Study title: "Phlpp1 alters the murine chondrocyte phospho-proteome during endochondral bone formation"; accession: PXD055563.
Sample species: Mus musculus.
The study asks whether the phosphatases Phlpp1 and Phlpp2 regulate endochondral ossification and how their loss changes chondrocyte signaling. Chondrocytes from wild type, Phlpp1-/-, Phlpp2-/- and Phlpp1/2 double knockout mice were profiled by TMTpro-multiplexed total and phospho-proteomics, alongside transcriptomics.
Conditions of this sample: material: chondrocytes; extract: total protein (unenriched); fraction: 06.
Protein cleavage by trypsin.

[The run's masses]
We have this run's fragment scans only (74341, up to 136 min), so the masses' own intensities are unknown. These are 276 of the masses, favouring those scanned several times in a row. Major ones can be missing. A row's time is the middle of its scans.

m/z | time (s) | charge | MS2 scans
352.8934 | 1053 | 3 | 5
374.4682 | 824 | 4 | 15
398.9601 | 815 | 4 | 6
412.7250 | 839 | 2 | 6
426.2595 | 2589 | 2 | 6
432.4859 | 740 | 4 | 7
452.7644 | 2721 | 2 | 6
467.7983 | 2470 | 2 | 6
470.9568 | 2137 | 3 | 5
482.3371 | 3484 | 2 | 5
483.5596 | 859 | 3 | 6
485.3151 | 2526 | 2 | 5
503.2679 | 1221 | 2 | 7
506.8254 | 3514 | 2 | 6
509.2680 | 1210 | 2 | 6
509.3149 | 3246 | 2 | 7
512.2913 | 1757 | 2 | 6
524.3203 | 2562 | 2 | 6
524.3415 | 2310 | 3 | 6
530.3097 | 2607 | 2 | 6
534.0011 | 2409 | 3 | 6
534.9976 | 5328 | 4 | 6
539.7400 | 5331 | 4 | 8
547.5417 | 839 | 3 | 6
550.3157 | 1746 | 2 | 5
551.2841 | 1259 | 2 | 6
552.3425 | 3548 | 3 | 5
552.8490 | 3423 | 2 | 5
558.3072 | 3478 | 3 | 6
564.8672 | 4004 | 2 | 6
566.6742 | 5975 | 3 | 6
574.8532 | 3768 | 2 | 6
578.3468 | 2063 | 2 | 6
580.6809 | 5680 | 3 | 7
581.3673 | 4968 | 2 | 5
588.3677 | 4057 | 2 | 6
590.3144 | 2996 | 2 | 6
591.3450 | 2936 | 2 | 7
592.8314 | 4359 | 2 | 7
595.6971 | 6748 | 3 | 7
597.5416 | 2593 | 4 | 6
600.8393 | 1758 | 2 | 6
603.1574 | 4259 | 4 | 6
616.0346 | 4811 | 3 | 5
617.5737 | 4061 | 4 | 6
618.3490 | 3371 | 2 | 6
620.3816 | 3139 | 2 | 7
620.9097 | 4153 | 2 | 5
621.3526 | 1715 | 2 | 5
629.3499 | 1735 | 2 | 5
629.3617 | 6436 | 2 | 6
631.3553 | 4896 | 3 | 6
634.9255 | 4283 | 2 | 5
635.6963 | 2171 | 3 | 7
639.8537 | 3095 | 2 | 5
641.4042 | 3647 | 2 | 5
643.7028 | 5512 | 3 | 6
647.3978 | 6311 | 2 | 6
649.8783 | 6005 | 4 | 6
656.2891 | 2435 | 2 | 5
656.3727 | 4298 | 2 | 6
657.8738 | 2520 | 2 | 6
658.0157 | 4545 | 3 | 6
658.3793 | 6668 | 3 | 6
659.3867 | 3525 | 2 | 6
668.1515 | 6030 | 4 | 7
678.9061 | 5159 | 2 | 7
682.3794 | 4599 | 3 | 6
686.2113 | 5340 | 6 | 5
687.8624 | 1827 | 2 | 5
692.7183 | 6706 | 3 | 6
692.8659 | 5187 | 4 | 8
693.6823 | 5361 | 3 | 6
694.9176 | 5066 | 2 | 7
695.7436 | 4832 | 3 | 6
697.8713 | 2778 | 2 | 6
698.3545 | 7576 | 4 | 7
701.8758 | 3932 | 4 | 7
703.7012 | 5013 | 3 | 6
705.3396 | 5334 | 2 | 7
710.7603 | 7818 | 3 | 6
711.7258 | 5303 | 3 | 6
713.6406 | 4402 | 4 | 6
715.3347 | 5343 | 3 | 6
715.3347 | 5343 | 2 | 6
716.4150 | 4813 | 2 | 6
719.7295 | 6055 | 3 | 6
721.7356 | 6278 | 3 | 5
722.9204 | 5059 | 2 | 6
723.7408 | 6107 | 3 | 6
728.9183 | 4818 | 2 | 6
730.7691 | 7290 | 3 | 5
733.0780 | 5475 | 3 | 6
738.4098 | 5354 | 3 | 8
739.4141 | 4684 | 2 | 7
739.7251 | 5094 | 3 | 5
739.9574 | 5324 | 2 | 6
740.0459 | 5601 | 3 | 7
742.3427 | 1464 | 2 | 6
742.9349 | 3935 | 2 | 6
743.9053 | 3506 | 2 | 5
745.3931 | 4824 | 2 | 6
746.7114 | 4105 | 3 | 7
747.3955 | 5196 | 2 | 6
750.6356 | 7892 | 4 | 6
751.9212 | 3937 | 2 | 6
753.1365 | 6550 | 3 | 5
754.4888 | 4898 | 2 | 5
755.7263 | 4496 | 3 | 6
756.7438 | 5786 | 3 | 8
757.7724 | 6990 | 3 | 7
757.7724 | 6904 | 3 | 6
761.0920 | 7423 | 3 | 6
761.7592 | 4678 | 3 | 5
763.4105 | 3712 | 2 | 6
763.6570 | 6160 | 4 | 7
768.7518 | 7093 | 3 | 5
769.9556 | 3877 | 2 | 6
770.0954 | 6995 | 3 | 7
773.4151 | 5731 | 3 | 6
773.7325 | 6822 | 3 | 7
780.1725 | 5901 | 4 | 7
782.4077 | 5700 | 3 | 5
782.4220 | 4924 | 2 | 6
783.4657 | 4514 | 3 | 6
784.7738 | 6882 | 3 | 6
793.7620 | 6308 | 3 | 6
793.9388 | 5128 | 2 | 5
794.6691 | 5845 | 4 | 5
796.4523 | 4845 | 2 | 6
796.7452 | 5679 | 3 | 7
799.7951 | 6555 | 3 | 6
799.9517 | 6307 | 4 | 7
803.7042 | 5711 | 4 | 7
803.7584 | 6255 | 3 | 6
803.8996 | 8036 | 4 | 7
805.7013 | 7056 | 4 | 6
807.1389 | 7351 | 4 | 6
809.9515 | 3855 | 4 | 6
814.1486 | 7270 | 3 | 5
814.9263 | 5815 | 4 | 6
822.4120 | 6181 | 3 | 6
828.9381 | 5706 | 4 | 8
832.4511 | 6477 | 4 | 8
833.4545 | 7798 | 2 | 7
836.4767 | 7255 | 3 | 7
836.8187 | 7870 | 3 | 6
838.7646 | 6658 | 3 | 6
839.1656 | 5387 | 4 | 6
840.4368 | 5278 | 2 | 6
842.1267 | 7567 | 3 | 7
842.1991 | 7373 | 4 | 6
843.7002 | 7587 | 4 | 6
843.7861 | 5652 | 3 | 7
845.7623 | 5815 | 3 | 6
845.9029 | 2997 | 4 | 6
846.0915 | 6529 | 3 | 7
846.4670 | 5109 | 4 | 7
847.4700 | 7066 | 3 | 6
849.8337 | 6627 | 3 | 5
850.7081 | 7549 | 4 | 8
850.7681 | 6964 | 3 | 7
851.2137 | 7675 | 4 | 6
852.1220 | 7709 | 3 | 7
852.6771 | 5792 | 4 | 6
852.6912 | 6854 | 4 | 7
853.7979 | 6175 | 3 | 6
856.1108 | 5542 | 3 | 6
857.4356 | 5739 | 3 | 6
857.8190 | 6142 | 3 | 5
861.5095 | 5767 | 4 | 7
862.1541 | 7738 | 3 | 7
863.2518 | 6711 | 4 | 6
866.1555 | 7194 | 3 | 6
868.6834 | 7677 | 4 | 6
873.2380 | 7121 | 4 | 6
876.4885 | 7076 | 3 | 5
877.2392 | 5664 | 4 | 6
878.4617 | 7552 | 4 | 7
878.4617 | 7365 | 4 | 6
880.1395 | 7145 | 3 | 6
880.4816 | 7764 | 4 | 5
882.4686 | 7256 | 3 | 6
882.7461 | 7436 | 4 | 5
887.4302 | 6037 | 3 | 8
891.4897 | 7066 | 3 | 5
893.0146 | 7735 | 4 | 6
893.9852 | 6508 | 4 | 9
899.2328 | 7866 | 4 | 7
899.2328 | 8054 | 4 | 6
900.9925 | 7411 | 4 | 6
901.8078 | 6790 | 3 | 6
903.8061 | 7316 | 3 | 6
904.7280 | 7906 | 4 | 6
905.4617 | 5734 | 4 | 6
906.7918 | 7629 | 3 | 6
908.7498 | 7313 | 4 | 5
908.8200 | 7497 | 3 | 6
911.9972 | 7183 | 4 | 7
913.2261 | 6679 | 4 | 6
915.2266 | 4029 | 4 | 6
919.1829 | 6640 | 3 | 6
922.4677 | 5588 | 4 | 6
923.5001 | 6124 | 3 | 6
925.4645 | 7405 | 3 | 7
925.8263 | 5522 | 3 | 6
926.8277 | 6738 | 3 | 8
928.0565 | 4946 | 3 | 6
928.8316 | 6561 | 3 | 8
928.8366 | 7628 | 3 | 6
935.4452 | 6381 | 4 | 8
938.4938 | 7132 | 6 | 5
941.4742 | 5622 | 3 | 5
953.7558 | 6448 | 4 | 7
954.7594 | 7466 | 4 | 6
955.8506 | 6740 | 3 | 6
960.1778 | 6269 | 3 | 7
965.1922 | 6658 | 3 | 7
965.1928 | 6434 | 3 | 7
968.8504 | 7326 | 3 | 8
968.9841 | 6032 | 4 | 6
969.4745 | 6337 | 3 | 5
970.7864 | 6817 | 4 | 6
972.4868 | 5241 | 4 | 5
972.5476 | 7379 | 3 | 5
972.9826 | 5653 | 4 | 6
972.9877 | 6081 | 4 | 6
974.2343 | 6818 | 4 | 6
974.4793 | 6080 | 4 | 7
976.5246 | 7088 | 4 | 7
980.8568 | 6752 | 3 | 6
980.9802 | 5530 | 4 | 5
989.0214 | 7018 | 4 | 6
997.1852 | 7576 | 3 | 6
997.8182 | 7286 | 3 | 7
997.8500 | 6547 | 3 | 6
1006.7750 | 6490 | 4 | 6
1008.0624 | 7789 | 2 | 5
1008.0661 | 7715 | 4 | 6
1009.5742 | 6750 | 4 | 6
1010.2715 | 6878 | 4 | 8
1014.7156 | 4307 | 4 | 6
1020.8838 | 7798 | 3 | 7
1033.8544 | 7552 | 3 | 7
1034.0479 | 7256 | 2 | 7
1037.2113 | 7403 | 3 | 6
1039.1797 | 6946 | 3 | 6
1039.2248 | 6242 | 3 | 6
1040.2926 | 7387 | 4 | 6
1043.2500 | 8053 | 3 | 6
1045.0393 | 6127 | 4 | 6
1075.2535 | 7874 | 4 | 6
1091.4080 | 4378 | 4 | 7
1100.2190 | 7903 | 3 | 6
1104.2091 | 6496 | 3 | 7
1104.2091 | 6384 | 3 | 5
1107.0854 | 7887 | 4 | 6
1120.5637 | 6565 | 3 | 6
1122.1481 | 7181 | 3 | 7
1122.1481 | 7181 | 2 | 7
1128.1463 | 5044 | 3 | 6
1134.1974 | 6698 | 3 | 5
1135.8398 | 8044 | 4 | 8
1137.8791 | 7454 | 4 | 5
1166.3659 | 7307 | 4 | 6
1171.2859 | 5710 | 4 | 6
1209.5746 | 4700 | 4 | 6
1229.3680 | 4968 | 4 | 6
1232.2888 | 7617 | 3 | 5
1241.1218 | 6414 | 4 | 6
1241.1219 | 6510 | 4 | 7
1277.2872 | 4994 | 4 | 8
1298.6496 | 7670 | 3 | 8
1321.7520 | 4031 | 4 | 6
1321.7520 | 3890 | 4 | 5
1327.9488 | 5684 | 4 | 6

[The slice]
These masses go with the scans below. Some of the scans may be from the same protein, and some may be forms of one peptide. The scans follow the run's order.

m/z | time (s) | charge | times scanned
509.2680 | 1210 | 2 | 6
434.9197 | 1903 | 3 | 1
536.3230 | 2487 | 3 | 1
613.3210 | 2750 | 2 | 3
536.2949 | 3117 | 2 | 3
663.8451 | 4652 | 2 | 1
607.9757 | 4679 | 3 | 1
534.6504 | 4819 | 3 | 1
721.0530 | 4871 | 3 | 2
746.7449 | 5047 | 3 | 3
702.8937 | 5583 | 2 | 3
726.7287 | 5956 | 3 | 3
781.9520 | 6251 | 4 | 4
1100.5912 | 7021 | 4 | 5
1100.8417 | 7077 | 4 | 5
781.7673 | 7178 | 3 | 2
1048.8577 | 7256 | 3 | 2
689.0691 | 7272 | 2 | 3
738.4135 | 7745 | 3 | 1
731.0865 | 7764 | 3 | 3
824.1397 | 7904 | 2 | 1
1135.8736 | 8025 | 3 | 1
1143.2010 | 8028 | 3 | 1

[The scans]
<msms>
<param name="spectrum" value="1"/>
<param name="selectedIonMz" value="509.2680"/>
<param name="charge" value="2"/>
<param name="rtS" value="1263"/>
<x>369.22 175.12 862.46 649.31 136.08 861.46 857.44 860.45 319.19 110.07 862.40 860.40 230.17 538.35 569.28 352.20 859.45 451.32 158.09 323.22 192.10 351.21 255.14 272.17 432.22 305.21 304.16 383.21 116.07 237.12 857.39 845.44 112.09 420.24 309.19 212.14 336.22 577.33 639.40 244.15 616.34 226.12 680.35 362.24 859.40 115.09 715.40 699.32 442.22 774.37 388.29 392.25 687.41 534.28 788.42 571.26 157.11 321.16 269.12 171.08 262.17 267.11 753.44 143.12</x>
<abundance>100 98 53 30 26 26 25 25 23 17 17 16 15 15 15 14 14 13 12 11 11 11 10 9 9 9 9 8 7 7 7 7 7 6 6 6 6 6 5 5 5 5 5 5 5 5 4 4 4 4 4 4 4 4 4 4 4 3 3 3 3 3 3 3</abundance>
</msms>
What each peak is: 175.12 y1 +R, 272.17 y2 +P, 369.22 y3 +P, 420.24 b1 +(+304.21)-D, 534.28 b3 +GG, 649.31 b4 +D, 157.11 y1-H2O, 158.09 y1-NH3, 255.14 y2-NH3, 351.21 y3-H2O, 352.20 y3-NH3, 392.25 a1, 112.09 R-NH3 immonium, 305.21 whole tag
Matches:
#1 (+304.21)-DGGDPPR, probability 0.95
Source protein: Protocadherin 7 (Pcdh7, A0A0A6YY83)

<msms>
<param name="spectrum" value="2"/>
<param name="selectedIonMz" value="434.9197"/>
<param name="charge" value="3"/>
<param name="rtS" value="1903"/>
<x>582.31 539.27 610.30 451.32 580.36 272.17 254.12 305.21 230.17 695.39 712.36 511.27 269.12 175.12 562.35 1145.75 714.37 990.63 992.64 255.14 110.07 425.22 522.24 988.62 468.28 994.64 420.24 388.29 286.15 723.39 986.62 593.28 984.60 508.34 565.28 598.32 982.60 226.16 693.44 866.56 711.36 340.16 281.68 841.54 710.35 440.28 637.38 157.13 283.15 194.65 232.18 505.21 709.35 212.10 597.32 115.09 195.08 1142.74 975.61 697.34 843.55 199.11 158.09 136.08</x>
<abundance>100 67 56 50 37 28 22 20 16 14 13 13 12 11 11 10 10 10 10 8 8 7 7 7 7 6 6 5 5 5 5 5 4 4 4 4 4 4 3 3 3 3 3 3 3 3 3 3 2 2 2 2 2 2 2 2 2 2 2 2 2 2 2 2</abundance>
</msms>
What each peak is: 451.32 y1 +K(+304.21), 226.16 y1²⁺, 580.36 y2 +E, 693.44 y3 +L, 468.28 y6²⁺ +GNA, 425.22 b4, 539.27 b5 +N, 610.30 b6 +A, 723.39 b7 +L, 562.35 y2-H2O, 281.68 y2-H2O²⁺, 254.12 b2-NH3, 522.24 b5-NH3, 593.28 b6-NH3, 511.27 a5, 582.31 a6, 695.39 a7, 269.12 int PGN, 340.16 int PGNA, 305.21 whole tag
Matches:
#1 NRPGNALEK(+304.21), probability 0.99
Source protein: Cytochrome b-c1 complex subunit 1, mitochondrial (Uqcrc1, Q9CZ13)

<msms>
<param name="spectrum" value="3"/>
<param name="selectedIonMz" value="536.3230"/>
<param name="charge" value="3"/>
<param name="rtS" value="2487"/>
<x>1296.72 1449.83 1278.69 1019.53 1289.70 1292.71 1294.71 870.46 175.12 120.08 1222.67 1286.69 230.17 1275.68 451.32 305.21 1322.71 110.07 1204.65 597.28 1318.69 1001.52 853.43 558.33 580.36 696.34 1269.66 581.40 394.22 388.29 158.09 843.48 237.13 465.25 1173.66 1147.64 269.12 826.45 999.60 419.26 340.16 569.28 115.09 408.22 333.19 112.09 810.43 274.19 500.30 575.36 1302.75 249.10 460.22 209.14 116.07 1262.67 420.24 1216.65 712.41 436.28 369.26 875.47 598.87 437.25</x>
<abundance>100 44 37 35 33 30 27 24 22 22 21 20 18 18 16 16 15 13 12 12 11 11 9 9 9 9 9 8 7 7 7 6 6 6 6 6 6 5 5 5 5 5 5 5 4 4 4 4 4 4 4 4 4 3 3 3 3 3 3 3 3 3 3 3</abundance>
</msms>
Relative to scan 2, the neutral mass is about 304.21 Da heavier. The peaks in common include scan 2's y1 and y2. Moved by the same mass: scan 2's b5 to 843.48.
What each peak is: 451.32 y1 +K(+304.21), 580.36 y2 +E, 419.26 b1 +(+304.21)-N, 575.36 b2 +R, 843.48 b5 +PGN, 558.33 b2-NH3, 712.41 b4-NH3, 826.45 b5-NH3, 112.09 R-NH3 immonium, 305.21 whole tag
Matches:
#1 (+304.21)-NRPGNALEK(+304.21), probability 0.80
#2 other, probability 0.20
Source protein: Cytochrome b-c1 complex subunit 1, mitochondrial (Uqcrc1, Q9CZ13), if the peptide is right

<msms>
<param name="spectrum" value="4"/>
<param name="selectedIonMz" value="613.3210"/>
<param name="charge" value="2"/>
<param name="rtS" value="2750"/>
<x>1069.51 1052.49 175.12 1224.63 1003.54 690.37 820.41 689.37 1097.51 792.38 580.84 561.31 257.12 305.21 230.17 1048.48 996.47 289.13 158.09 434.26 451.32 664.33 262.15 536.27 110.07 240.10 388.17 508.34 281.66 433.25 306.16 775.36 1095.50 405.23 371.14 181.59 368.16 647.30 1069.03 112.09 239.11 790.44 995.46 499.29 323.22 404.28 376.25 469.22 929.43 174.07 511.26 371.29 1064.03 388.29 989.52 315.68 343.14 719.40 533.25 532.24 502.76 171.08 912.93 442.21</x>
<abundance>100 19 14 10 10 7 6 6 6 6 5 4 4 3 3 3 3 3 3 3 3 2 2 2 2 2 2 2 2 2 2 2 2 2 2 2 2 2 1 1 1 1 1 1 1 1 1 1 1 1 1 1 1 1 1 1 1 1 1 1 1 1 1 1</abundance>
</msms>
What each peak is: 175.12 y1 +R, 306.16 y2 +M, 405.23 y3 +V, 536.27 y4 +M, 664.33 y5 +Q, 792.38 y6 +Q, 434.26 b1 +(+304.21)-E, 690.37 b3 +QQ, 158.09 y1-NH3, 289.13 y2-NH3, 647.30 y5-NH3, 775.36 y6-NH3, 112.09 R-NH3 immonium, 305.21 whole tag
Matches:
#1 (+304.21)-EQQMVMR, probability 0.99
Source protein: Protein transport protein Sec61 subunit alpha isoform 1 (Sec61a1, P61620) (or a close relative)

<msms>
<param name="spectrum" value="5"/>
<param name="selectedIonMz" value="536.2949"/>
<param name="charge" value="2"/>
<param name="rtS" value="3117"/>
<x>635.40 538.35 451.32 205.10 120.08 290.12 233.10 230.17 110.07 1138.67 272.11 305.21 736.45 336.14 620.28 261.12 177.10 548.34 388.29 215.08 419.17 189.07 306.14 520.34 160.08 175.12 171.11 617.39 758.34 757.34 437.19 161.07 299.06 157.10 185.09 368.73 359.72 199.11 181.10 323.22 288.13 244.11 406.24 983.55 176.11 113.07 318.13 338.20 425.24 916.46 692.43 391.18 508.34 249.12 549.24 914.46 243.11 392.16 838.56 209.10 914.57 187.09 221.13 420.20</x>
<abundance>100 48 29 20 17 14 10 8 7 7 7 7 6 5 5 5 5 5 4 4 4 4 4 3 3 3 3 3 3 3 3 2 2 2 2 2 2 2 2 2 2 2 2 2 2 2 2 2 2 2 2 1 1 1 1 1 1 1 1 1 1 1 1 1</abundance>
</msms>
What each peak is: 451.32 y1 +K(+304.21), 538.35 y2 +S, 635.40 y3 +P, 736.45 y4 +T, 368.73 y4²⁺, 205.10 b2 +FG, 336.14 b3 +M, 437.19 b4 +T, 520.34 y2-H2O, 617.39 y3-H2O, 359.72 y4-H2O²⁺, 425.24 y5-H2O²⁺, 318.13 b3-H2O, 419.17 b4-H2O, 177.10 a2, 157.10 int PS-CO, 161.07 int GM-CO, 171.11 int TP-CO, 181.10 int TP-H2O, 185.09 int PS, 189.07 int GM, 199.11 int TP, 215.08 int MT-H2O, 233.10 int MT, 272.11 int GMT-H2O, 290.12 int GMT, 120.08 F immonium, 305.21 whole tag
Matches:
#1 FGMTPSK(+304.21), probability 0.95
Source protein: Transitional endoplasmic reticulum ATPase (Vcp, Q01853)

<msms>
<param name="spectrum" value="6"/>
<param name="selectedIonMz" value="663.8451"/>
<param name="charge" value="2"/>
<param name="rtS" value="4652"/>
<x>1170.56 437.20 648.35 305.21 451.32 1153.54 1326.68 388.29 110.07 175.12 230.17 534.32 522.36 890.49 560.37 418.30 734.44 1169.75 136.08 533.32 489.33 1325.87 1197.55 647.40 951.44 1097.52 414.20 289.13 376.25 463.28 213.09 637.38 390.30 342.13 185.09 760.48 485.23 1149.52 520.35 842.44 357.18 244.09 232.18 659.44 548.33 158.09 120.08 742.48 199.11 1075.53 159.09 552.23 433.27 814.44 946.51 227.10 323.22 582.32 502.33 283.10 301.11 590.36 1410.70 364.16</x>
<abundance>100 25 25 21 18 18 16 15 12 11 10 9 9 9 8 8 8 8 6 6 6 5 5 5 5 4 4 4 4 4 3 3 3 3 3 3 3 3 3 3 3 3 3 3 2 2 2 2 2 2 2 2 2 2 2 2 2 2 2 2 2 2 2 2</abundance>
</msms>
What each peak is: 175.12 y1 +R, 437.20 y3 +MM, 552.23 y4 +D, 951.44 y8, 376.25 b1 +(+304.21)-A, 463.28 b2 +S, 534.32 b3 +A, 647.40 b4 +L, 890.49 b6 +QD, 158.09 y1-NH3, 289.13 y2-NH3, 1326.68 p, 305.21 whole tag
Matches:
#1 (+304.21)-ASALQDMMR, probability 0.99
Source protein: Exportin-T (Xpot, Q9CRT8)

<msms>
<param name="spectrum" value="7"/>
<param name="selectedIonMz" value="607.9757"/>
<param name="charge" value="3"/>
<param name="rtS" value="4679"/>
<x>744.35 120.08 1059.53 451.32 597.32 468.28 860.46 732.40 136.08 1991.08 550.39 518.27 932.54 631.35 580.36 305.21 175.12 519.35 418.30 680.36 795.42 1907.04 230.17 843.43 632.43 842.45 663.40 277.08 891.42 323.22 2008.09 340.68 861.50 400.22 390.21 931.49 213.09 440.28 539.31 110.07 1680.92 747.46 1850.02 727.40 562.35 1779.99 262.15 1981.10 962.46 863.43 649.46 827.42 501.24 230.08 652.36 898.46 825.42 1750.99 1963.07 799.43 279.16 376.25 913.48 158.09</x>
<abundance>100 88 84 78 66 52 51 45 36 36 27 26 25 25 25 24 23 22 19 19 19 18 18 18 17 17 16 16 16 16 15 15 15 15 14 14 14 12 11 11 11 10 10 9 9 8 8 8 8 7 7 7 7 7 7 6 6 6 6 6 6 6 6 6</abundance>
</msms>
What each peak is: 175.12 y1 +R, 262.15 y2 +S, 390.21 y3 +Q, 518.27 y4 +Q, 631.35 y5 +L, 732.40 y6 +T, 860.46 y7 +Q, 931.49 y8 +A, 468.28 b1 +(+304.21)-Y, 597.32 b2 +E, 744.35 b3 +M(+15.99), 891.42 b4 +F, 962.46 b5 +A, 158.09 y1-NH3, 501.24 y4-NH3, 842.45 y7-H2O, 843.43 y7-NH3, 913.48 y8-H2O, 680.36 b3-CH4SO, 827.42 b4-CH4SO, 898.46 b5-CH4SO, 440.28 a1, 863.43 a4, 277.08 int EM(+15.99), 120.08 F immonium, 136.08 Y immonium, 305.21 whole tag
Matches:
#1 (+304.21)-YEM(+15.99)FAQTLQQSR, probability 0.99
Source protein: Transitional endoplasmic reticulum ATPase (Vcp, Q01853)

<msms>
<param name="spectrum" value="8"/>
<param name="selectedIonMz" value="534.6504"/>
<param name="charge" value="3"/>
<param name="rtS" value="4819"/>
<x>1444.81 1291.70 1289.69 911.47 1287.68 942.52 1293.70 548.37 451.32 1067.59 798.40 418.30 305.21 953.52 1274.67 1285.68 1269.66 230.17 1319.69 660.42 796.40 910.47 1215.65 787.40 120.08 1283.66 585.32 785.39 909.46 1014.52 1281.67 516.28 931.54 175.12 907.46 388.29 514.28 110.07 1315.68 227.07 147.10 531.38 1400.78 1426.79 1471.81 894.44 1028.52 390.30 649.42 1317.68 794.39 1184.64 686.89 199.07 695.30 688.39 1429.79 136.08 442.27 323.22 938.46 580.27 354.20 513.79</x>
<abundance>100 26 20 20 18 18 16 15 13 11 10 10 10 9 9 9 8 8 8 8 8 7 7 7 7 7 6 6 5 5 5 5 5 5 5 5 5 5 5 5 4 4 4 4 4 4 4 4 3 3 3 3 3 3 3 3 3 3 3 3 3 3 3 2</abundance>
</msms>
What each peak is: 451.32 y1 +K(+304.21), 548.37 y2 +P, 649.42 y3 +T, 942.52 y6 +VGD(+21.98), 1184.64 y8 +IE, 418.30 b1 +(+304.21)-I, 531.38 b2 +I, 660.42 b3 +E, 953.52 b6 +VGD(+21.98), 390.30 a1, 305.21 whole tag
Matches:
#1 (+304.21)-IIEVGDTPK(+304.21), carrying a sodium ion in place of a proton (+21.982 Da) at an undetermined site, probability 0.90
Source protein: Protein transport protein Sec61 subunit alpha isoform 1 (Sec61a1, P61620) (or a close relative)

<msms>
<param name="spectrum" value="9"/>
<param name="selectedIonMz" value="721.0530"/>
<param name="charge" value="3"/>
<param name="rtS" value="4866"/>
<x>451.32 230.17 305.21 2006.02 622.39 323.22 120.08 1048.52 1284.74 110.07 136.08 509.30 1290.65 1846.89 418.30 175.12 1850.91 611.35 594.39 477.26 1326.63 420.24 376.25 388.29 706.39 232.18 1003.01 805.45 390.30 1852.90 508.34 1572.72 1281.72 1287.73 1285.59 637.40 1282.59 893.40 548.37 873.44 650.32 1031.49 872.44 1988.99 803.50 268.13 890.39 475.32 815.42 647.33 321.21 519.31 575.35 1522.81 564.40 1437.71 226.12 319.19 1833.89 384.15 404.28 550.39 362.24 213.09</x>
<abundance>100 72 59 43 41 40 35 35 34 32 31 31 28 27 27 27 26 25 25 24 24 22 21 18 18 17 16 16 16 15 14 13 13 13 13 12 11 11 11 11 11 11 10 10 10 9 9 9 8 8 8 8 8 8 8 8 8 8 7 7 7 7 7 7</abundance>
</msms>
What each peak is: 451.32 y1 +K(+304.21), 611.35 y2 +C(+57.02), 420.24 b1 +(+304.21)-D, 519.31 b2 +V, 1048.52 b6, 1290.65 b8 +IE, 1437.71 b9 +F, 1031.49 b6-NH3, 120.08 F immonium, 305.21 whole tag
Matches:
#1 (+304.21)-DVEREDIEFIC(+57.02)K(+304.21), probability 0.99
Source protein: T-complex protein 1 subunit delta (Cct4, P80315)

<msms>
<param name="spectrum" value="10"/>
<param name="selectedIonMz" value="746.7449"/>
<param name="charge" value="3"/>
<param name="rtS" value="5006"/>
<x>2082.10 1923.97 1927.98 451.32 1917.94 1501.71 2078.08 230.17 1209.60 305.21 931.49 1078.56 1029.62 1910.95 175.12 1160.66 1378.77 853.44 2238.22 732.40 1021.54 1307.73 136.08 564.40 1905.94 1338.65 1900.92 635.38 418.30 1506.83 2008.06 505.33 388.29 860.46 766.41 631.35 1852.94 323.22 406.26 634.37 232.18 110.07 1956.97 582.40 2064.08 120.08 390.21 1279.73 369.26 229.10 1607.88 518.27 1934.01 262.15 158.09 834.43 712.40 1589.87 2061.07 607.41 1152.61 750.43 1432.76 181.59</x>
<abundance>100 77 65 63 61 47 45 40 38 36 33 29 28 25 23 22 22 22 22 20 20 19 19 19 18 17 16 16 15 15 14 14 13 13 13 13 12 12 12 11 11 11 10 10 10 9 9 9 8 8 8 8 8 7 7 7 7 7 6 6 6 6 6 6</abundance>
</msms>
Compared with scan 7, the neutral mass is about 416.31 Da heavier. Recurring here: that scan's y1, y2, y3, y4, y5, y6, y7 and y8. Moved by the same mass: scan 7's b3 to 1160.66 (b4 here), b4 to 1307.73 (b5 here), b5 to 1378.77 (b6 here).
What each peak is: 175.12 y1 +R, 262.15 y2 +S, 390.21 y3 +Q, 518.27 y4 +Q, 631.35 y5 +L, 732.40 y6 +T, 860.46 y7 +Q, 931.49 y8 +A, 1078.56 y9 +F, 1209.60 y10 +M, 1338.65 y11 +E, 1501.71 y12 +Y, 369.26 b1²⁺ +(+304.21)-K(+304.21), 1029.62 b3 +YE, 1160.66 b4 +M, 1307.73 b5 +F, 1378.77 b6 +A, 1506.83 b7 +Q, 1607.88 b8 +T, 158.09 y1-NH3, 1589.87 b8-H2O, 1279.73 a5, 2238.22 p, 120.08 F immonium, 136.08 Y immonium, 305.21 whole tag
Matches:
#1 (+304.21)-K(+304.21)YEMFAQTLQQSR, probability 0.99
Source protein: Transitional endoplasmic reticulum ATPase (Vcp, Q01853)

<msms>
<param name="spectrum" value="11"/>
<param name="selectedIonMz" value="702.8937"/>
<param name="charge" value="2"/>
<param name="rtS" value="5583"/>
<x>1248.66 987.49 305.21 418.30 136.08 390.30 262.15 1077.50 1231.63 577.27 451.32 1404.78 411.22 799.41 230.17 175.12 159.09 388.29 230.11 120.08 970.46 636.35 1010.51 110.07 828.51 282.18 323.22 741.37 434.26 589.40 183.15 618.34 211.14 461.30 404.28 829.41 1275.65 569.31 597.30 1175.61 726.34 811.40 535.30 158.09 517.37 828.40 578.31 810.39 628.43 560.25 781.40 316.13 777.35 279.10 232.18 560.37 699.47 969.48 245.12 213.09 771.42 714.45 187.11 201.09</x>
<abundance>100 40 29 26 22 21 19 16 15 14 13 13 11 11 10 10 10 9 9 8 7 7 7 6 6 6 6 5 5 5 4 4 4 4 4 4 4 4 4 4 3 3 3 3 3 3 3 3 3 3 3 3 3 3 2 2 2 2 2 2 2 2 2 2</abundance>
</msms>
What each peak is: 175.12 y1 +R, 262.15 y2 +S, 577.27 y4 +WE, 777.35 y6 +AE, 987.49 y8 +PL, 418.30 b1 +(+304.21)-I, 628.43 b3 +PL, 699.47 b4 +A, 828.51 b5 +E, 158.09 y1-NH3, 245.12 y2-NH3, 560.25 y4-NH3, 969.48 y8-H2O, 970.46 y8-NH3, 390.30 a1, 1404.78 p, 282.18 int PLA, 411.22 int PLAE, 597.30 int PLAEW, 726.34 int PLAEWE, 159.09 W immonium, 305.21 whole tag
Matches:
#1 (+304.21)-IPLAEWESR, probability 0.99
Source protein: Cytochrome b-c1 complex subunit 1, mitochondrial (Uqcrc1, Q9CZ13)

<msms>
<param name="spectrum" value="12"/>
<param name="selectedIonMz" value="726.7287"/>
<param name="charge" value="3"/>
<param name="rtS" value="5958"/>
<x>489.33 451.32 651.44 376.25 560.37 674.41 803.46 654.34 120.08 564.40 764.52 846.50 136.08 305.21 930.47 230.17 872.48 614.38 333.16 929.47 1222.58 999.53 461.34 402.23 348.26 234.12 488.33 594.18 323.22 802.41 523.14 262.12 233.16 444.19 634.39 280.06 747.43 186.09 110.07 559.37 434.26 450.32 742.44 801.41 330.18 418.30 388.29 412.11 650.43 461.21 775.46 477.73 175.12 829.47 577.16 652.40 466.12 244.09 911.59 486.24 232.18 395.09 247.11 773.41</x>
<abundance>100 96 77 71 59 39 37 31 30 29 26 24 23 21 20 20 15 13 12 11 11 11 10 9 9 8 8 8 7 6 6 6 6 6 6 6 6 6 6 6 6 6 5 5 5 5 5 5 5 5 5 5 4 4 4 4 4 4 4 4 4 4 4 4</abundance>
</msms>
What each peak is: 451.32 y1 +K(+304.21), 564.40 y2 +I, 651.44 y3 +S, 764.52 y4 +I, 911.59 y5 +F, 376.25 b1 +(+304.21)-A, 489.33 b2 +I, 560.37 b3 +A, 674.41 b4 +N, 803.46 b5 +E, 348.26 a1, 461.34 a2, 775.46 a5, 186.09 int AN, 234.12 int NF-CO, 244.09 int NE, 262.12 int NF, 280.06 int C(+47.98)Q, 333.16 int ANF, 395.09 int NEC(+47.98), 461.21 int QANF, 466.12 int ANEC(+47.98), 523.14 int NEC(+47.98)Q, 120.08 F immonium, 305.21 whole tag
Matches:
#1 (+304.21)-AIANEC(+47.98)QANFISIK(+304.21), probability 0.90
Source protein: Transitional endoplasmic reticulum ATPase (Vcp, Q01853)

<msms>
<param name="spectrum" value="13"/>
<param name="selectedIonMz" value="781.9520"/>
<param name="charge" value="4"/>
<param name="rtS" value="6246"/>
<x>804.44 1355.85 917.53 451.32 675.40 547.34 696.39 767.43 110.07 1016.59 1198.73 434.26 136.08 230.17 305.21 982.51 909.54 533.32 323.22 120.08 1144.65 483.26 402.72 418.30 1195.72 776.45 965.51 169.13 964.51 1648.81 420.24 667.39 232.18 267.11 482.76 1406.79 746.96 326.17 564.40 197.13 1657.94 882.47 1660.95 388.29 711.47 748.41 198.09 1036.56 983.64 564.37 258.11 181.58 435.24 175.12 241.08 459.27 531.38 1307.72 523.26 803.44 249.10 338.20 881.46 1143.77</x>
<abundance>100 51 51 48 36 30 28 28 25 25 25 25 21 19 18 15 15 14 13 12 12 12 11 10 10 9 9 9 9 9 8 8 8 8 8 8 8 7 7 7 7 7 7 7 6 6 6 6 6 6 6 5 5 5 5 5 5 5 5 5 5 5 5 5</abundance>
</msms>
What each peak is: 451.32 y1 +K(+304.21), 564.40 y2 +L, 711.47 y3 +F, 1143.77 y4 +K(+304.21), 1355.85 y6 +PD, 746.96 y7²⁺ +H, 909.54 y10²⁺ +PVE, 434.26 b1 +(+304.21)-E, 547.34 b2 +L, 675.40 b3 +Q, 804.44 b4 +E, 917.53 b5 +L, 1016.59 b6 +V, 1144.65 b7 +Q, 1307.72 b8 +Y, 982.51 b14-H2O²⁺, 776.45 a4, 169.13 int PV-CO, 197.13 int PV, 249.10 int EH-H2O, 258.11 int QE, 267.11 int EH, 326.17 int PVE, 110.07 H immonium, 120.08 F immonium, 136.08 Y immonium, 305.21 whole tag
Matches:
#1 (+304.21)-ELQELVQYPVEHPDK(+304.21)FLK(+304.21), probability 0.99
Source protein: Transitional endoplasmic reticulum ATPase (Vcp, Q01853)

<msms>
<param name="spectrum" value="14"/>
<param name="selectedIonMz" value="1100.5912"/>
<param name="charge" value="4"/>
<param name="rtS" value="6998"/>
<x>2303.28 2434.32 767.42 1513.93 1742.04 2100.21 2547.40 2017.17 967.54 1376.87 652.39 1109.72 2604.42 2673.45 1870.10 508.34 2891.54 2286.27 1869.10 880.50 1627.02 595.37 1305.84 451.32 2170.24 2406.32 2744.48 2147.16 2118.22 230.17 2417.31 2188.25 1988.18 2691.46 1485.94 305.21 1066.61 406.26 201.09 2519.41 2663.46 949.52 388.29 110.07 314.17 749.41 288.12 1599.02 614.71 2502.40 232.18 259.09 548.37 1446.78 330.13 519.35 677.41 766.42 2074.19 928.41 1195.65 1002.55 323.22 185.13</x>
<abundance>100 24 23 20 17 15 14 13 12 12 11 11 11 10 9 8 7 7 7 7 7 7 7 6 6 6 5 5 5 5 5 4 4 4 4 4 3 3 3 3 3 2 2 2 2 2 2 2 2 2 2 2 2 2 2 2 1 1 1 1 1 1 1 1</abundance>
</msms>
What each peak is: 451.32 y1 +K(+304.21), 508.34 y2 +G, 595.37 y3 +S, 652.39 y4 +G, 406.26 b1 +(+304.21)-T, 519.35 b2 +I, 677.41 b4 +GT, 1109.72 b5 +K(+304.21), 1305.84 b7 +PV, 1376.87 b8 +A, 1513.93 b9 +H, 1627.02 b10 +I, 1742.04 b11 +D, 1870.10 b12 +Q, 2017.17 b13 +F, 2118.22 b14 +T, 1446.78 b22²⁺, 1002.55 b23³⁺ +L, 749.41 y5-NH3, 949.52 y7-NH3, 2100.21 b14-H2O, 2286.27 b16-H2O, 2417.31 b17-H2O, 548.37 a3, 1485.94 a9, 1599.02 a10, 288.12 int TAD, 314.17 int AEL, 330.13 int AEE, 110.07 H immonium, 305.21 whole tag
Matches:
#1 (+304.21)-TIGTK(+304.21)PVAHIDQFTADMLGSAELAEEVSLNGSGK(+304.21), probability 0.99
Source protein: T-complex protein 1 subunit delta (Cct4, P80315)

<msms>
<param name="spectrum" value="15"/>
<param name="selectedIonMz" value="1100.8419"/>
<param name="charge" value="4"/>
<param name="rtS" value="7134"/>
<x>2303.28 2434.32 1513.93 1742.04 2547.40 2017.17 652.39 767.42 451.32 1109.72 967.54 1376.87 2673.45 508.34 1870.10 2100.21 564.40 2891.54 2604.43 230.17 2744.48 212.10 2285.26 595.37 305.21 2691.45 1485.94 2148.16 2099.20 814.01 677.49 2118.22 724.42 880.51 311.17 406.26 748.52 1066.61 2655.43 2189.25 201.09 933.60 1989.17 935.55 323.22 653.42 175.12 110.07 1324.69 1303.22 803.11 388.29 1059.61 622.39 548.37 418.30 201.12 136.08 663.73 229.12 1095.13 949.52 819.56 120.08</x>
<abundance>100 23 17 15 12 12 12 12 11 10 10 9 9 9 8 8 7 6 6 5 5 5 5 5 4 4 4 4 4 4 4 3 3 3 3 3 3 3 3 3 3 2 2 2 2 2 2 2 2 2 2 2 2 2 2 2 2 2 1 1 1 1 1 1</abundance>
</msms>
Against scan 14, this peptide measures about 1.00 Da heavier. Shared peaks include scan 14's b11, b12, b13, b14, y1, y2, y3 and y4.
What each peak is: 451.32 y1 +K(+304.21), 508.34 y2 +G, 595.37 y3 +S, 652.39 y4 +G, 767.42 y5 +N(+0.98), 880.51 y6 +L, 967.54 y7 +S, 1066.61 y8 +V, 1324.69 y10 +EE, 406.26 b1 +(+304.21)-T, 1109.72 b5, 653.42 b7²⁺ +PV, 1376.87 b8 +A, 1513.93 b9 +H, 814.01 b10²⁺ +I, 1742.04 b11 +D, 1870.10 b12 +Q, 935.55 b12²⁺, 2017.17 b13 +F, 2118.22 b14 +T, 1059.61 b14²⁺, 2189.25 b15 +A, 1095.13 b15²⁺, 1303.22 b19²⁺, 949.52 y7-H2O, 2100.21 b14-H2O, 548.37 a3, 1485.94 a9, 1989.17 a13, 201.09 int AE, 201.12 int SL, 229.12 int ID, 110.07 H immonium, 120.08 F immonium, 305.21 whole tag
Matches:
#1 (+304.21)-TIGTK(+304.21)PVAHIDQFTADMLGSAELAEEVSLN(+0.98)GSGK(+304.21), probability 0.99
Source protein: T-complex protein 1 subunit delta (Cct4, P80315)

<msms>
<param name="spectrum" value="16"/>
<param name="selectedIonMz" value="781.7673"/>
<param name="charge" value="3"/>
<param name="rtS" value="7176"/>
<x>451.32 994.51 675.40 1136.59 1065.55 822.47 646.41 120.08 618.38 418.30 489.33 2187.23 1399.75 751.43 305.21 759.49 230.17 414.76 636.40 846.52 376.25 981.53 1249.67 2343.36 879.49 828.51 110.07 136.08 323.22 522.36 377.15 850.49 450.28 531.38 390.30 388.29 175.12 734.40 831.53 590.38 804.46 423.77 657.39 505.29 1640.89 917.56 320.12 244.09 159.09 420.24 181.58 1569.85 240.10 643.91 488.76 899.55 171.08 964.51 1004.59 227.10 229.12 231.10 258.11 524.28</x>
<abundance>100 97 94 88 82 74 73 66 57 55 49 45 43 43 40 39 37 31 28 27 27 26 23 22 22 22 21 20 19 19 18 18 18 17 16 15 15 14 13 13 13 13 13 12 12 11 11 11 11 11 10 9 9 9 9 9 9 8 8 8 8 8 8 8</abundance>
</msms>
What each peak is: 451.32 y1 +K(+304.21), 522.36 y2 +A, 636.40 y3 +N, 751.43 y4 +D, 850.49 y5 +V, 981.53 y6 +M, 418.30 b1 +(+304.21)-I, 489.33 b2 +A, 618.38 b3 +E, 675.40 b4 +G, 822.47 b5 +F, 879.49 b6 +G, 994.51 b7 +D, 1065.55 b8 +A, 1136.59 b9 +A, 1249.67 b10 +L, 734.40 y4-NH3, 964.51 y6-NH3, 657.39 b4-H2O, 804.46 b5-H2O, 390.30 a1, 590.38 a3, 240.10 int AEG-H2O, 244.09 int GDA, 258.11 int AEG, 320.12 int FGD, 377.15 int GFGD, 120.08 F immonium, 305.21 whole tag
Matches:
#1 (+304.21)-IAEGFGDAALIMVDNAK(+304.21), probability 0.99
Source protein: ER membrane protein complex subunit 8 (Emc8, O70378)

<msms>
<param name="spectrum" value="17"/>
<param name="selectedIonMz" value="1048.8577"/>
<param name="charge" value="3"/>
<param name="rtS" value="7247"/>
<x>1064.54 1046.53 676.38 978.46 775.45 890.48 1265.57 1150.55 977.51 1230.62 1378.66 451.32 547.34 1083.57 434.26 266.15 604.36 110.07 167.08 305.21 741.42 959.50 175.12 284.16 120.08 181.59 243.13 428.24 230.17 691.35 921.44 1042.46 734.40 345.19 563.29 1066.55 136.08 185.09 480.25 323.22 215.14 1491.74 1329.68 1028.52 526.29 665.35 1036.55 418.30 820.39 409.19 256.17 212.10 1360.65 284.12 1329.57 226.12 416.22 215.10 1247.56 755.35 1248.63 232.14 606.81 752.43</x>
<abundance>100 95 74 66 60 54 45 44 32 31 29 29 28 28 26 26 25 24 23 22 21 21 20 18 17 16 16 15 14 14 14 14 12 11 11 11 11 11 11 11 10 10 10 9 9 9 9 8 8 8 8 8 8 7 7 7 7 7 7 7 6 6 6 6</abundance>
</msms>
What each peak is: 175.12 y1 +R, 409.19 y3 +SM(+15.99), 755.35 y6 +QFA, 1042.46 y9 +GTE, 1329.57 y12 +DTA, 434.26 b1 +(+304.21)-E, 547.34 b2 +I, 676.38 b3 +E, 775.45 b4 +V, 890.48 b5 +D, 977.51 b6 +S, 1064.54 b7 +S, 1248.63 b9 +PS, 345.19 y3-CH4SO, 416.22 y4-CH4SO, 563.29 y5-CH4SO, 691.35 y6-CH4SO, 820.39 y7-CH4SO, 921.44 y8-CH4SO, 978.46 y9-CH4SO, 1150.55 y11-CH4SO, 1265.57 y12-CH4SO, 1378.66 y13-CH4SO, 1491.74 y14-CH4SO, 959.50 b6-H2O, 1046.53 b7-H2O, 1230.62 b9-H2O, 1329.68 b10-H2O, 1036.55 a7, 167.08 int SP-H2O, 185.09 int SP, 215.10 int VD, 215.14 int IE-CO, 243.13 int IE, 266.15 int PSV-H2O, 284.16 int PSV, 526.29 int PSVLE, 120.08 F immonium, 305.21 whole tag
Matches:
#1 (+304.21)-EIEVDSSPSVLEILDTAGTEQFASM(+15.99)R, probability 0.99
Source protein: Ras-related protein Rap-2b (Rap2b, P61226) (or a close relative)

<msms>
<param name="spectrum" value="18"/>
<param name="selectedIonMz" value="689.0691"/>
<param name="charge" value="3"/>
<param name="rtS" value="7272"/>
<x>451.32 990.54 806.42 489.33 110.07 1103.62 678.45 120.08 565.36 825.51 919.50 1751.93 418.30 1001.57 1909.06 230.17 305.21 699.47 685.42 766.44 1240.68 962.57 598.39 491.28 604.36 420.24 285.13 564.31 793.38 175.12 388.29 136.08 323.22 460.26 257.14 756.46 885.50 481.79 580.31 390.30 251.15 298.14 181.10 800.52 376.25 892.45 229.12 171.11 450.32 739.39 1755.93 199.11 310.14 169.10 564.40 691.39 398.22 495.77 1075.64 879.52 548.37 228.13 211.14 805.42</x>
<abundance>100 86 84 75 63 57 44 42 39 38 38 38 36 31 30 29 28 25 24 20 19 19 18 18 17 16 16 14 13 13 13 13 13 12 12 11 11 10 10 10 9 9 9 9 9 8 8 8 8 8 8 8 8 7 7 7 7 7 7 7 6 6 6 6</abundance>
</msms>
What each peak is: 451.32 y1 +K(+304.21), 565.36 y2 +N, 678.45 y3 +L, 825.51 y4 +F, 962.57 y5 +H, 481.79 y5²⁺, 420.24 b1 +(+304.21)-D, 491.28 b2 +A, 604.36 b3 +L, 691.39 b4 +S, 806.42 b5 +D, 919.50 b6 +L, 990.54 b7 +A, 1103.62 b8 +L, 1240.68 b9 +H, 228.13 int LN, 229.12 int DL, 251.15 int LH, 257.14 int HF-CO, 285.13 int HF, 398.22 int LHF, 110.07 H immonium, 120.08 F immonium, 305.21 whole tag
Matches:
#1 (+304.21)-DALSDLALHFLNK(+304.21), probability 0.99
Source protein: T-complex protein 1 subunit delta (Cct4, P80315)

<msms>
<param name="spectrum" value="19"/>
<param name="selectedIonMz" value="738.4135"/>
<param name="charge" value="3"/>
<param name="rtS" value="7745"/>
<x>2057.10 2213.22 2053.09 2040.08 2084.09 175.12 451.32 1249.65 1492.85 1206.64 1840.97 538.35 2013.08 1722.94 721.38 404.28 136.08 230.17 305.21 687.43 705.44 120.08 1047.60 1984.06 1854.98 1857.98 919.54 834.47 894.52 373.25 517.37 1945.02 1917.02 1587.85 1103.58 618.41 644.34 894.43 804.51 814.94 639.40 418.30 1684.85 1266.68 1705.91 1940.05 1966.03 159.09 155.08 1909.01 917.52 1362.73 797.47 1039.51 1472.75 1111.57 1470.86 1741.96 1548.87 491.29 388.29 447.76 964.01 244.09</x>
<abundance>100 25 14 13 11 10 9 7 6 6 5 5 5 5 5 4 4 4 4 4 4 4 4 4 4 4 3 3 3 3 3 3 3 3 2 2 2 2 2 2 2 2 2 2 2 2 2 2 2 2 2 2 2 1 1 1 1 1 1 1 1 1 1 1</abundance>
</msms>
What each peak is: -
Matches: none found

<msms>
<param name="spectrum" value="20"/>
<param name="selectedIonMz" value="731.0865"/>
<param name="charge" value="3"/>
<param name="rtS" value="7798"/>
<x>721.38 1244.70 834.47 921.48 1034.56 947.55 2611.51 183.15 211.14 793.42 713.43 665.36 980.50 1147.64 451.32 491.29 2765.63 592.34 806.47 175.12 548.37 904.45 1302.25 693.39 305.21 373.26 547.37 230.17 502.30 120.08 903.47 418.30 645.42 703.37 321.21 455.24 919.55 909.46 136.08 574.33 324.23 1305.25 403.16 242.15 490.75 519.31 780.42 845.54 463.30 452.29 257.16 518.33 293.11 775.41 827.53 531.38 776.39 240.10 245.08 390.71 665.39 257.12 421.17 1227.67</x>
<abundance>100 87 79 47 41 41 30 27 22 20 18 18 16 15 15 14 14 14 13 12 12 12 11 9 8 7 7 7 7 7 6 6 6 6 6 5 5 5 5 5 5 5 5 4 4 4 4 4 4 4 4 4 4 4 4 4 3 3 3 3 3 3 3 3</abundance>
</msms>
What each peak is: 175.12 y1 +R, 373.26 y3 +VV, 502.30 y4 +E, 665.36 y5 +Y, 793.42 y6 +Q, 921.48 y7 +Q, 1034.56 y8 +I, 1147.64 y9 +L, 574.33 y9²⁺, 1244.70 y10 +P, 491.29 b1 +(+304.21)-W, 592.34 b2 +T, 721.38 b3 +E, 834.47 b4 +L, 947.55 b5 +L, 257.16 y2-NH3, 775.41 y6-H2O, 776.39 y6-NH3, 903.47 y7-H2O, 904.45 y7-NH3, 1227.67 y10-NH3, 703.37 b3-H2O, 463.30 a1, 693.39 a3, 806.47 a4, 919.55 a5, 183.15 int LP-CO, 211.14 int LP, 242.15 int IQ, 257.12 int QQ, 293.11 int YE, 324.23 int LLP, 403.16 int QYE-H2O, 421.17 int QYE, 452.29 int PLIQ, 136.08 Y immonium, 305.21 whole tag
Matches:
#1 (+304.21)-WTELLPLIQQYEVVR, probability 0.99
Source protein: Ribonuclease inhibitor (Rnh1, Q91VI7)

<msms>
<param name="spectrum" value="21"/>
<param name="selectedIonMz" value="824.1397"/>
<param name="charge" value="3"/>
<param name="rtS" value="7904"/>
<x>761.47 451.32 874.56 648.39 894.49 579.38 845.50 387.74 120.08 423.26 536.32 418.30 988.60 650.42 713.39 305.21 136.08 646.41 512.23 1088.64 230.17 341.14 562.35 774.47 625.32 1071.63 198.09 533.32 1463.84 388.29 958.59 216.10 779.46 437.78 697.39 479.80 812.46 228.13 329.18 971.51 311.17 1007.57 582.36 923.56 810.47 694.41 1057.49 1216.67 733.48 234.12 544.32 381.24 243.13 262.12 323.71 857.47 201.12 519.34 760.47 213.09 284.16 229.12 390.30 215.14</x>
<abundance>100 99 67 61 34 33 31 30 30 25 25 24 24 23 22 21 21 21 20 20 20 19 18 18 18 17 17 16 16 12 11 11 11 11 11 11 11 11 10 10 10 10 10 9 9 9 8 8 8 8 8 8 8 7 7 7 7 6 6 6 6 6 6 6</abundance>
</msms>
What each peak is: 451.32 y1 +K(+304.21), 579.38 y2 +Q, 650.42 y3 +A, 779.46 y4 +E, 894.49 y5 +D, 1007.57 y6 +L, 418.30 b1 +(+304.21)-I, 519.34 b2 +T, 648.39 b3 +E, 761.47 b4 +L, 874.56 b5 +I, 988.60 b6 +N, 1463.84 b10, 562.35 y2-NH3, 1071.63 b7-H2O, 390.30 a1, 733.48 a4, 198.09 int NT-H2O, 201.12 int LD-CO, 215.14 int TL, 216.10 int NT, 228.13 int IN, 229.12 int LD, 234.12 int NF-CO, 243.13 int EL, 262.12 int NF, 311.17 int INT-H2O, 329.18 int INT, 120.08 F immonium, 305.21 whole tag
Matches:
#1 (+304.21)-ITELINTLNFLDEAQK(+304.21), probability 0.99
Source protein: EH domain binding protein 1 (Ehbp1, Q5SS55)

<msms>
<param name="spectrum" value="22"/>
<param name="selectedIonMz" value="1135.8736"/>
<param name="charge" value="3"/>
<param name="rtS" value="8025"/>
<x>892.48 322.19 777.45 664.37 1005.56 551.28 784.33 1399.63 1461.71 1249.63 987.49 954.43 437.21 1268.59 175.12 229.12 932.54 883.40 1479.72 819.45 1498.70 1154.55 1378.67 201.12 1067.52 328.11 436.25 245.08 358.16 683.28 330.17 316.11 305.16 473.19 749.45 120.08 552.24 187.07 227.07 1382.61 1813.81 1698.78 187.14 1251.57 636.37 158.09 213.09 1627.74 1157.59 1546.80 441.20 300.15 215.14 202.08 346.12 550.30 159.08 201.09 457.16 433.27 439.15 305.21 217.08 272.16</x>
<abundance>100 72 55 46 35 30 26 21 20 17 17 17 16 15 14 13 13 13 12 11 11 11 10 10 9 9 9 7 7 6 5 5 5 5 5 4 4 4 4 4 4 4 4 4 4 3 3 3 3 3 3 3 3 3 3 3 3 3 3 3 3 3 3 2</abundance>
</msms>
What each peak is: 175.12 y1 +R, 322.19 y2 +F, 437.21 y3 +D, 552.24 y4 +D, 683.28 y5 +M, 784.33 y6 +T, 883.40 y7 +V, 954.43 y8 +A, 1067.52 y9 +L, 1154.55 y10 +S, 1268.59 y11 +N, 1399.63 y12 +M, 1498.70 y13 +V, 1627.74 y14 +E, 1698.78 y15 +A, 1813.81 y16 +D, 436.25 b1 +(+304.21)-M, 551.28 b2 +D, 664.37 b3 +L, 777.45 b4 +I, 892.48 b5 +D, 1005.56 b6 +L, 1249.63 b8 +ED, 1378.67 b9 +E, 1479.72 b10 +T, 158.09 y1-NH3, 305.16 y2-NH3, 1251.57 y11-NH3, 1382.61 y12-NH3, 1461.71 b10-H2O, 636.37 a3, 749.45 a4, 159.08 int DA-CO, 187.07 int DA, 187.14 int TI-CO, 201.09 int AE, 201.12 int SL, 202.08 int NS, 215.14 int TI, 217.08 int ED-CO, 227.07 int ED-H2O, 229.12 int DL, 245.08 int ED, 272.16 int SLA, 300.15 int IDA, 316.11 int DAE, 328.11 int DET-H2O, 330.17 int TID, 346.12 int DET, 358.16 int DLE, 473.19 int DLED, 120.08 F immonium, 305.21 whole tag
Matches:
#1 (+304.21)-MDLIDLEDETIDAEVMNSLAVTMDDFR, probability 0.99
Source protein: Transitional endoplasmic reticulum ATPase (Vcp, Q01853)
Apparently also in the isolation window: (+304.21)-QSLGELPGTVESLQEQVLSLLSQDQAQAEGLPPQDFLDR (4+), giving 550.30 y4, 819.45 b5, 932.54 b6, 987.49 y8, 1157.59 y10

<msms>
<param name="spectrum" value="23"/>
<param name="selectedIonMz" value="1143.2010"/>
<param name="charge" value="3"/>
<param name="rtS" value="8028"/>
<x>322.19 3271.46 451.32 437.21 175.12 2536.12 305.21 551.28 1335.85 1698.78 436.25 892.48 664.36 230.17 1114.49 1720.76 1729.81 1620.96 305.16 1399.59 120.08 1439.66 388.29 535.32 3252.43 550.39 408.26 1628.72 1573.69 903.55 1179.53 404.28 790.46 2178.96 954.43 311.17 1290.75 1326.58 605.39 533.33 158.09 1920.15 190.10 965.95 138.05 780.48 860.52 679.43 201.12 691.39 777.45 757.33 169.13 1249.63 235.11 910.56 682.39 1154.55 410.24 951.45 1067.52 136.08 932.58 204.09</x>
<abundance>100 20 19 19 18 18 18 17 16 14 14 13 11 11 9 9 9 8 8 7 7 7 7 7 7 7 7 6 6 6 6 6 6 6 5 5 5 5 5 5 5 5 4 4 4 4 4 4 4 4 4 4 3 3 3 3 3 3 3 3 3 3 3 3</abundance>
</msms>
Relative to scan 22, the neutral mass is about 21.98 Da heavier. The peaks in common include scan 22's b8, y1, y2, y3, y8, y9, y10 and y15.
What each peak is: 175.12 y1 +R, 322.19 y2 +F, 437.21 y3 +D, 954.43 y8, 1067.52 y9 +L, 1154.55 y10 +S, 1698.78 y15, 2178.96 y19, 2536.12 y22 +LED, 436.25 b1 +(+304.21)-M, 551.28 b2 +D, 664.36 b3 +L, 777.45 b4 +I, 892.48 b5 +D, 1249.63 b8 +LED, 1729.81 b12, 158.09 y1-NH3, 305.16 y2-NH3, 408.26 a1, 201.12 int SL, 120.08 F immonium, 305.21 whole tag
Matches:
#1 (+304.21)-MDLIDLEDETIDAEVMNSLAVTMDDFR, carrying a sodium ion in place of a proton (+21.982 Da) at an undetermined site, probability 0.90
Source protein: Transitional endoplasmic reticulum ATPase (Vcp, Q01853)

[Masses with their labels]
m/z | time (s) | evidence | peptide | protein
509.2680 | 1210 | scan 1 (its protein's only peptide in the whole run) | (+304.21)-DGGDPPR | Pcdh7 (rests on one peptide)
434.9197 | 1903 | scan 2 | NRPGNALEK(+304.21) | Uqcrc1
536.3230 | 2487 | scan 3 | (+304.21)-NRPGNALEK(+304.21) (uncertain) | Uqcrc1, if the peptide is right
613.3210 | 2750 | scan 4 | (+304.21)-EQQMVMR | Sec61a1 (or a close relative)
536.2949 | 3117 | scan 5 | FGMTPSK(+304.21) | Vcp
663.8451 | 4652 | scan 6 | (+304.21)-ASALQDMMR | Xpot
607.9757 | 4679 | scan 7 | (+304.21)-YEM(+15.99)FAQTLQQSR | Vcp
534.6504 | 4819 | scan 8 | (+304.21)-IIEVGDTPK(+304.21) with a sodium ion in place of a proton (+21.982 Da); the site is not settled | Sec61a1 (or a close relative)
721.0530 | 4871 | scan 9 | (+304.21)-DVEREDIEFIC(+57.02)K(+304.21) | Cct4
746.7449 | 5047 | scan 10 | (+304.21)-K(+304.21)YEMFAQTLQQSR | Vcp
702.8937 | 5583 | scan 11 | (+304.21)-IPLAEWESR | Uqcrc1
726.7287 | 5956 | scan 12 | (+304.21)-AIANEC(+47.98)QANFISIK(+304.21) | Vcp
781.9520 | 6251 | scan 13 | (+304.21)-ELQELVQYPVEHPDK(+304.21)FLK(+304.21) | Vcp
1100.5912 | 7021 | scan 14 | (+304.21)-TIGTK(+304.21)PVAHIDQFTADMLGSAELAEEVSLNGSGK(+304.21) | Cct4
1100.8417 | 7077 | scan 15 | (+304.21)-TIGTK(+304.21)PVAHIDQFTADMLGSAELAEEVSLN(+0.98)GSGK(+304.21) | Cct4
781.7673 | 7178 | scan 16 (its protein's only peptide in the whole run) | (+304.21)-IAEGFGDAALIMVDNAK(+304.21) | Emc8 (rests on one peptide)
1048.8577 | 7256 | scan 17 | (+304.21)-EIEVDSSPSVLEILDTAGTEQFASM(+15.99)R | Rap2b (or a close relative)
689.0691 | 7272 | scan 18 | (+304.21)-DALSDLALHFLNK(+304.21) | Cct4
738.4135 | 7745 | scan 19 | unknown | -
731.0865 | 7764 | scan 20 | (+304.21)-WTELLPLIQQYEVVR | Rnh1
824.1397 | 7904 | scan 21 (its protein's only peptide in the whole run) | (+304.21)-ITELINTLNFLDEAQK(+304.21) | Ehbp1 (rests on one peptide)
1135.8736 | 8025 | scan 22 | (+304.21)-MDLIDLEDETIDAEVMNSLAVTMDDFR | Vcp
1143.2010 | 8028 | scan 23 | (+304.21)-MDLIDLEDETIDAEVMNSLAVTMDDFR with a sodium ion in place of a proton (+21.982 Da) (unlocalised) | Vcp

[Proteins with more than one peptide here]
- Scans 2 and 11: 2 peptides of Cytochrome b-c1 complex subunit 1, mitochondrial (Uqcrc1, Q9CZ13). These scans cover residues 103-111 and 424-432 of its 480 residues. Scan 3 may belong here too.
- Scans 4 and 8: 2 peptides of Protein transport protein Sec61 subunit alpha isoform 1 (Sec61a1, P61620). These scans cover residues 99-107 and 396-402 of its 476 residues. Each could also come from a close relative.
- Scans 5, 7, 10, 12, 13, 22 and 23: 6 peptides of Transitional endoplasmic reticulum ATPase (Vcp, Q01853). These scans cover residues 427-453, 488-512, 530-543 and 754-766 of its 806 residues.
- Scans 9, 14, 15 and 18: 3 peptides of T-complex protein 1 subunit delta (Cct4, P80315). These scans cover residues 307-319 and 327-372 of its 539 residues.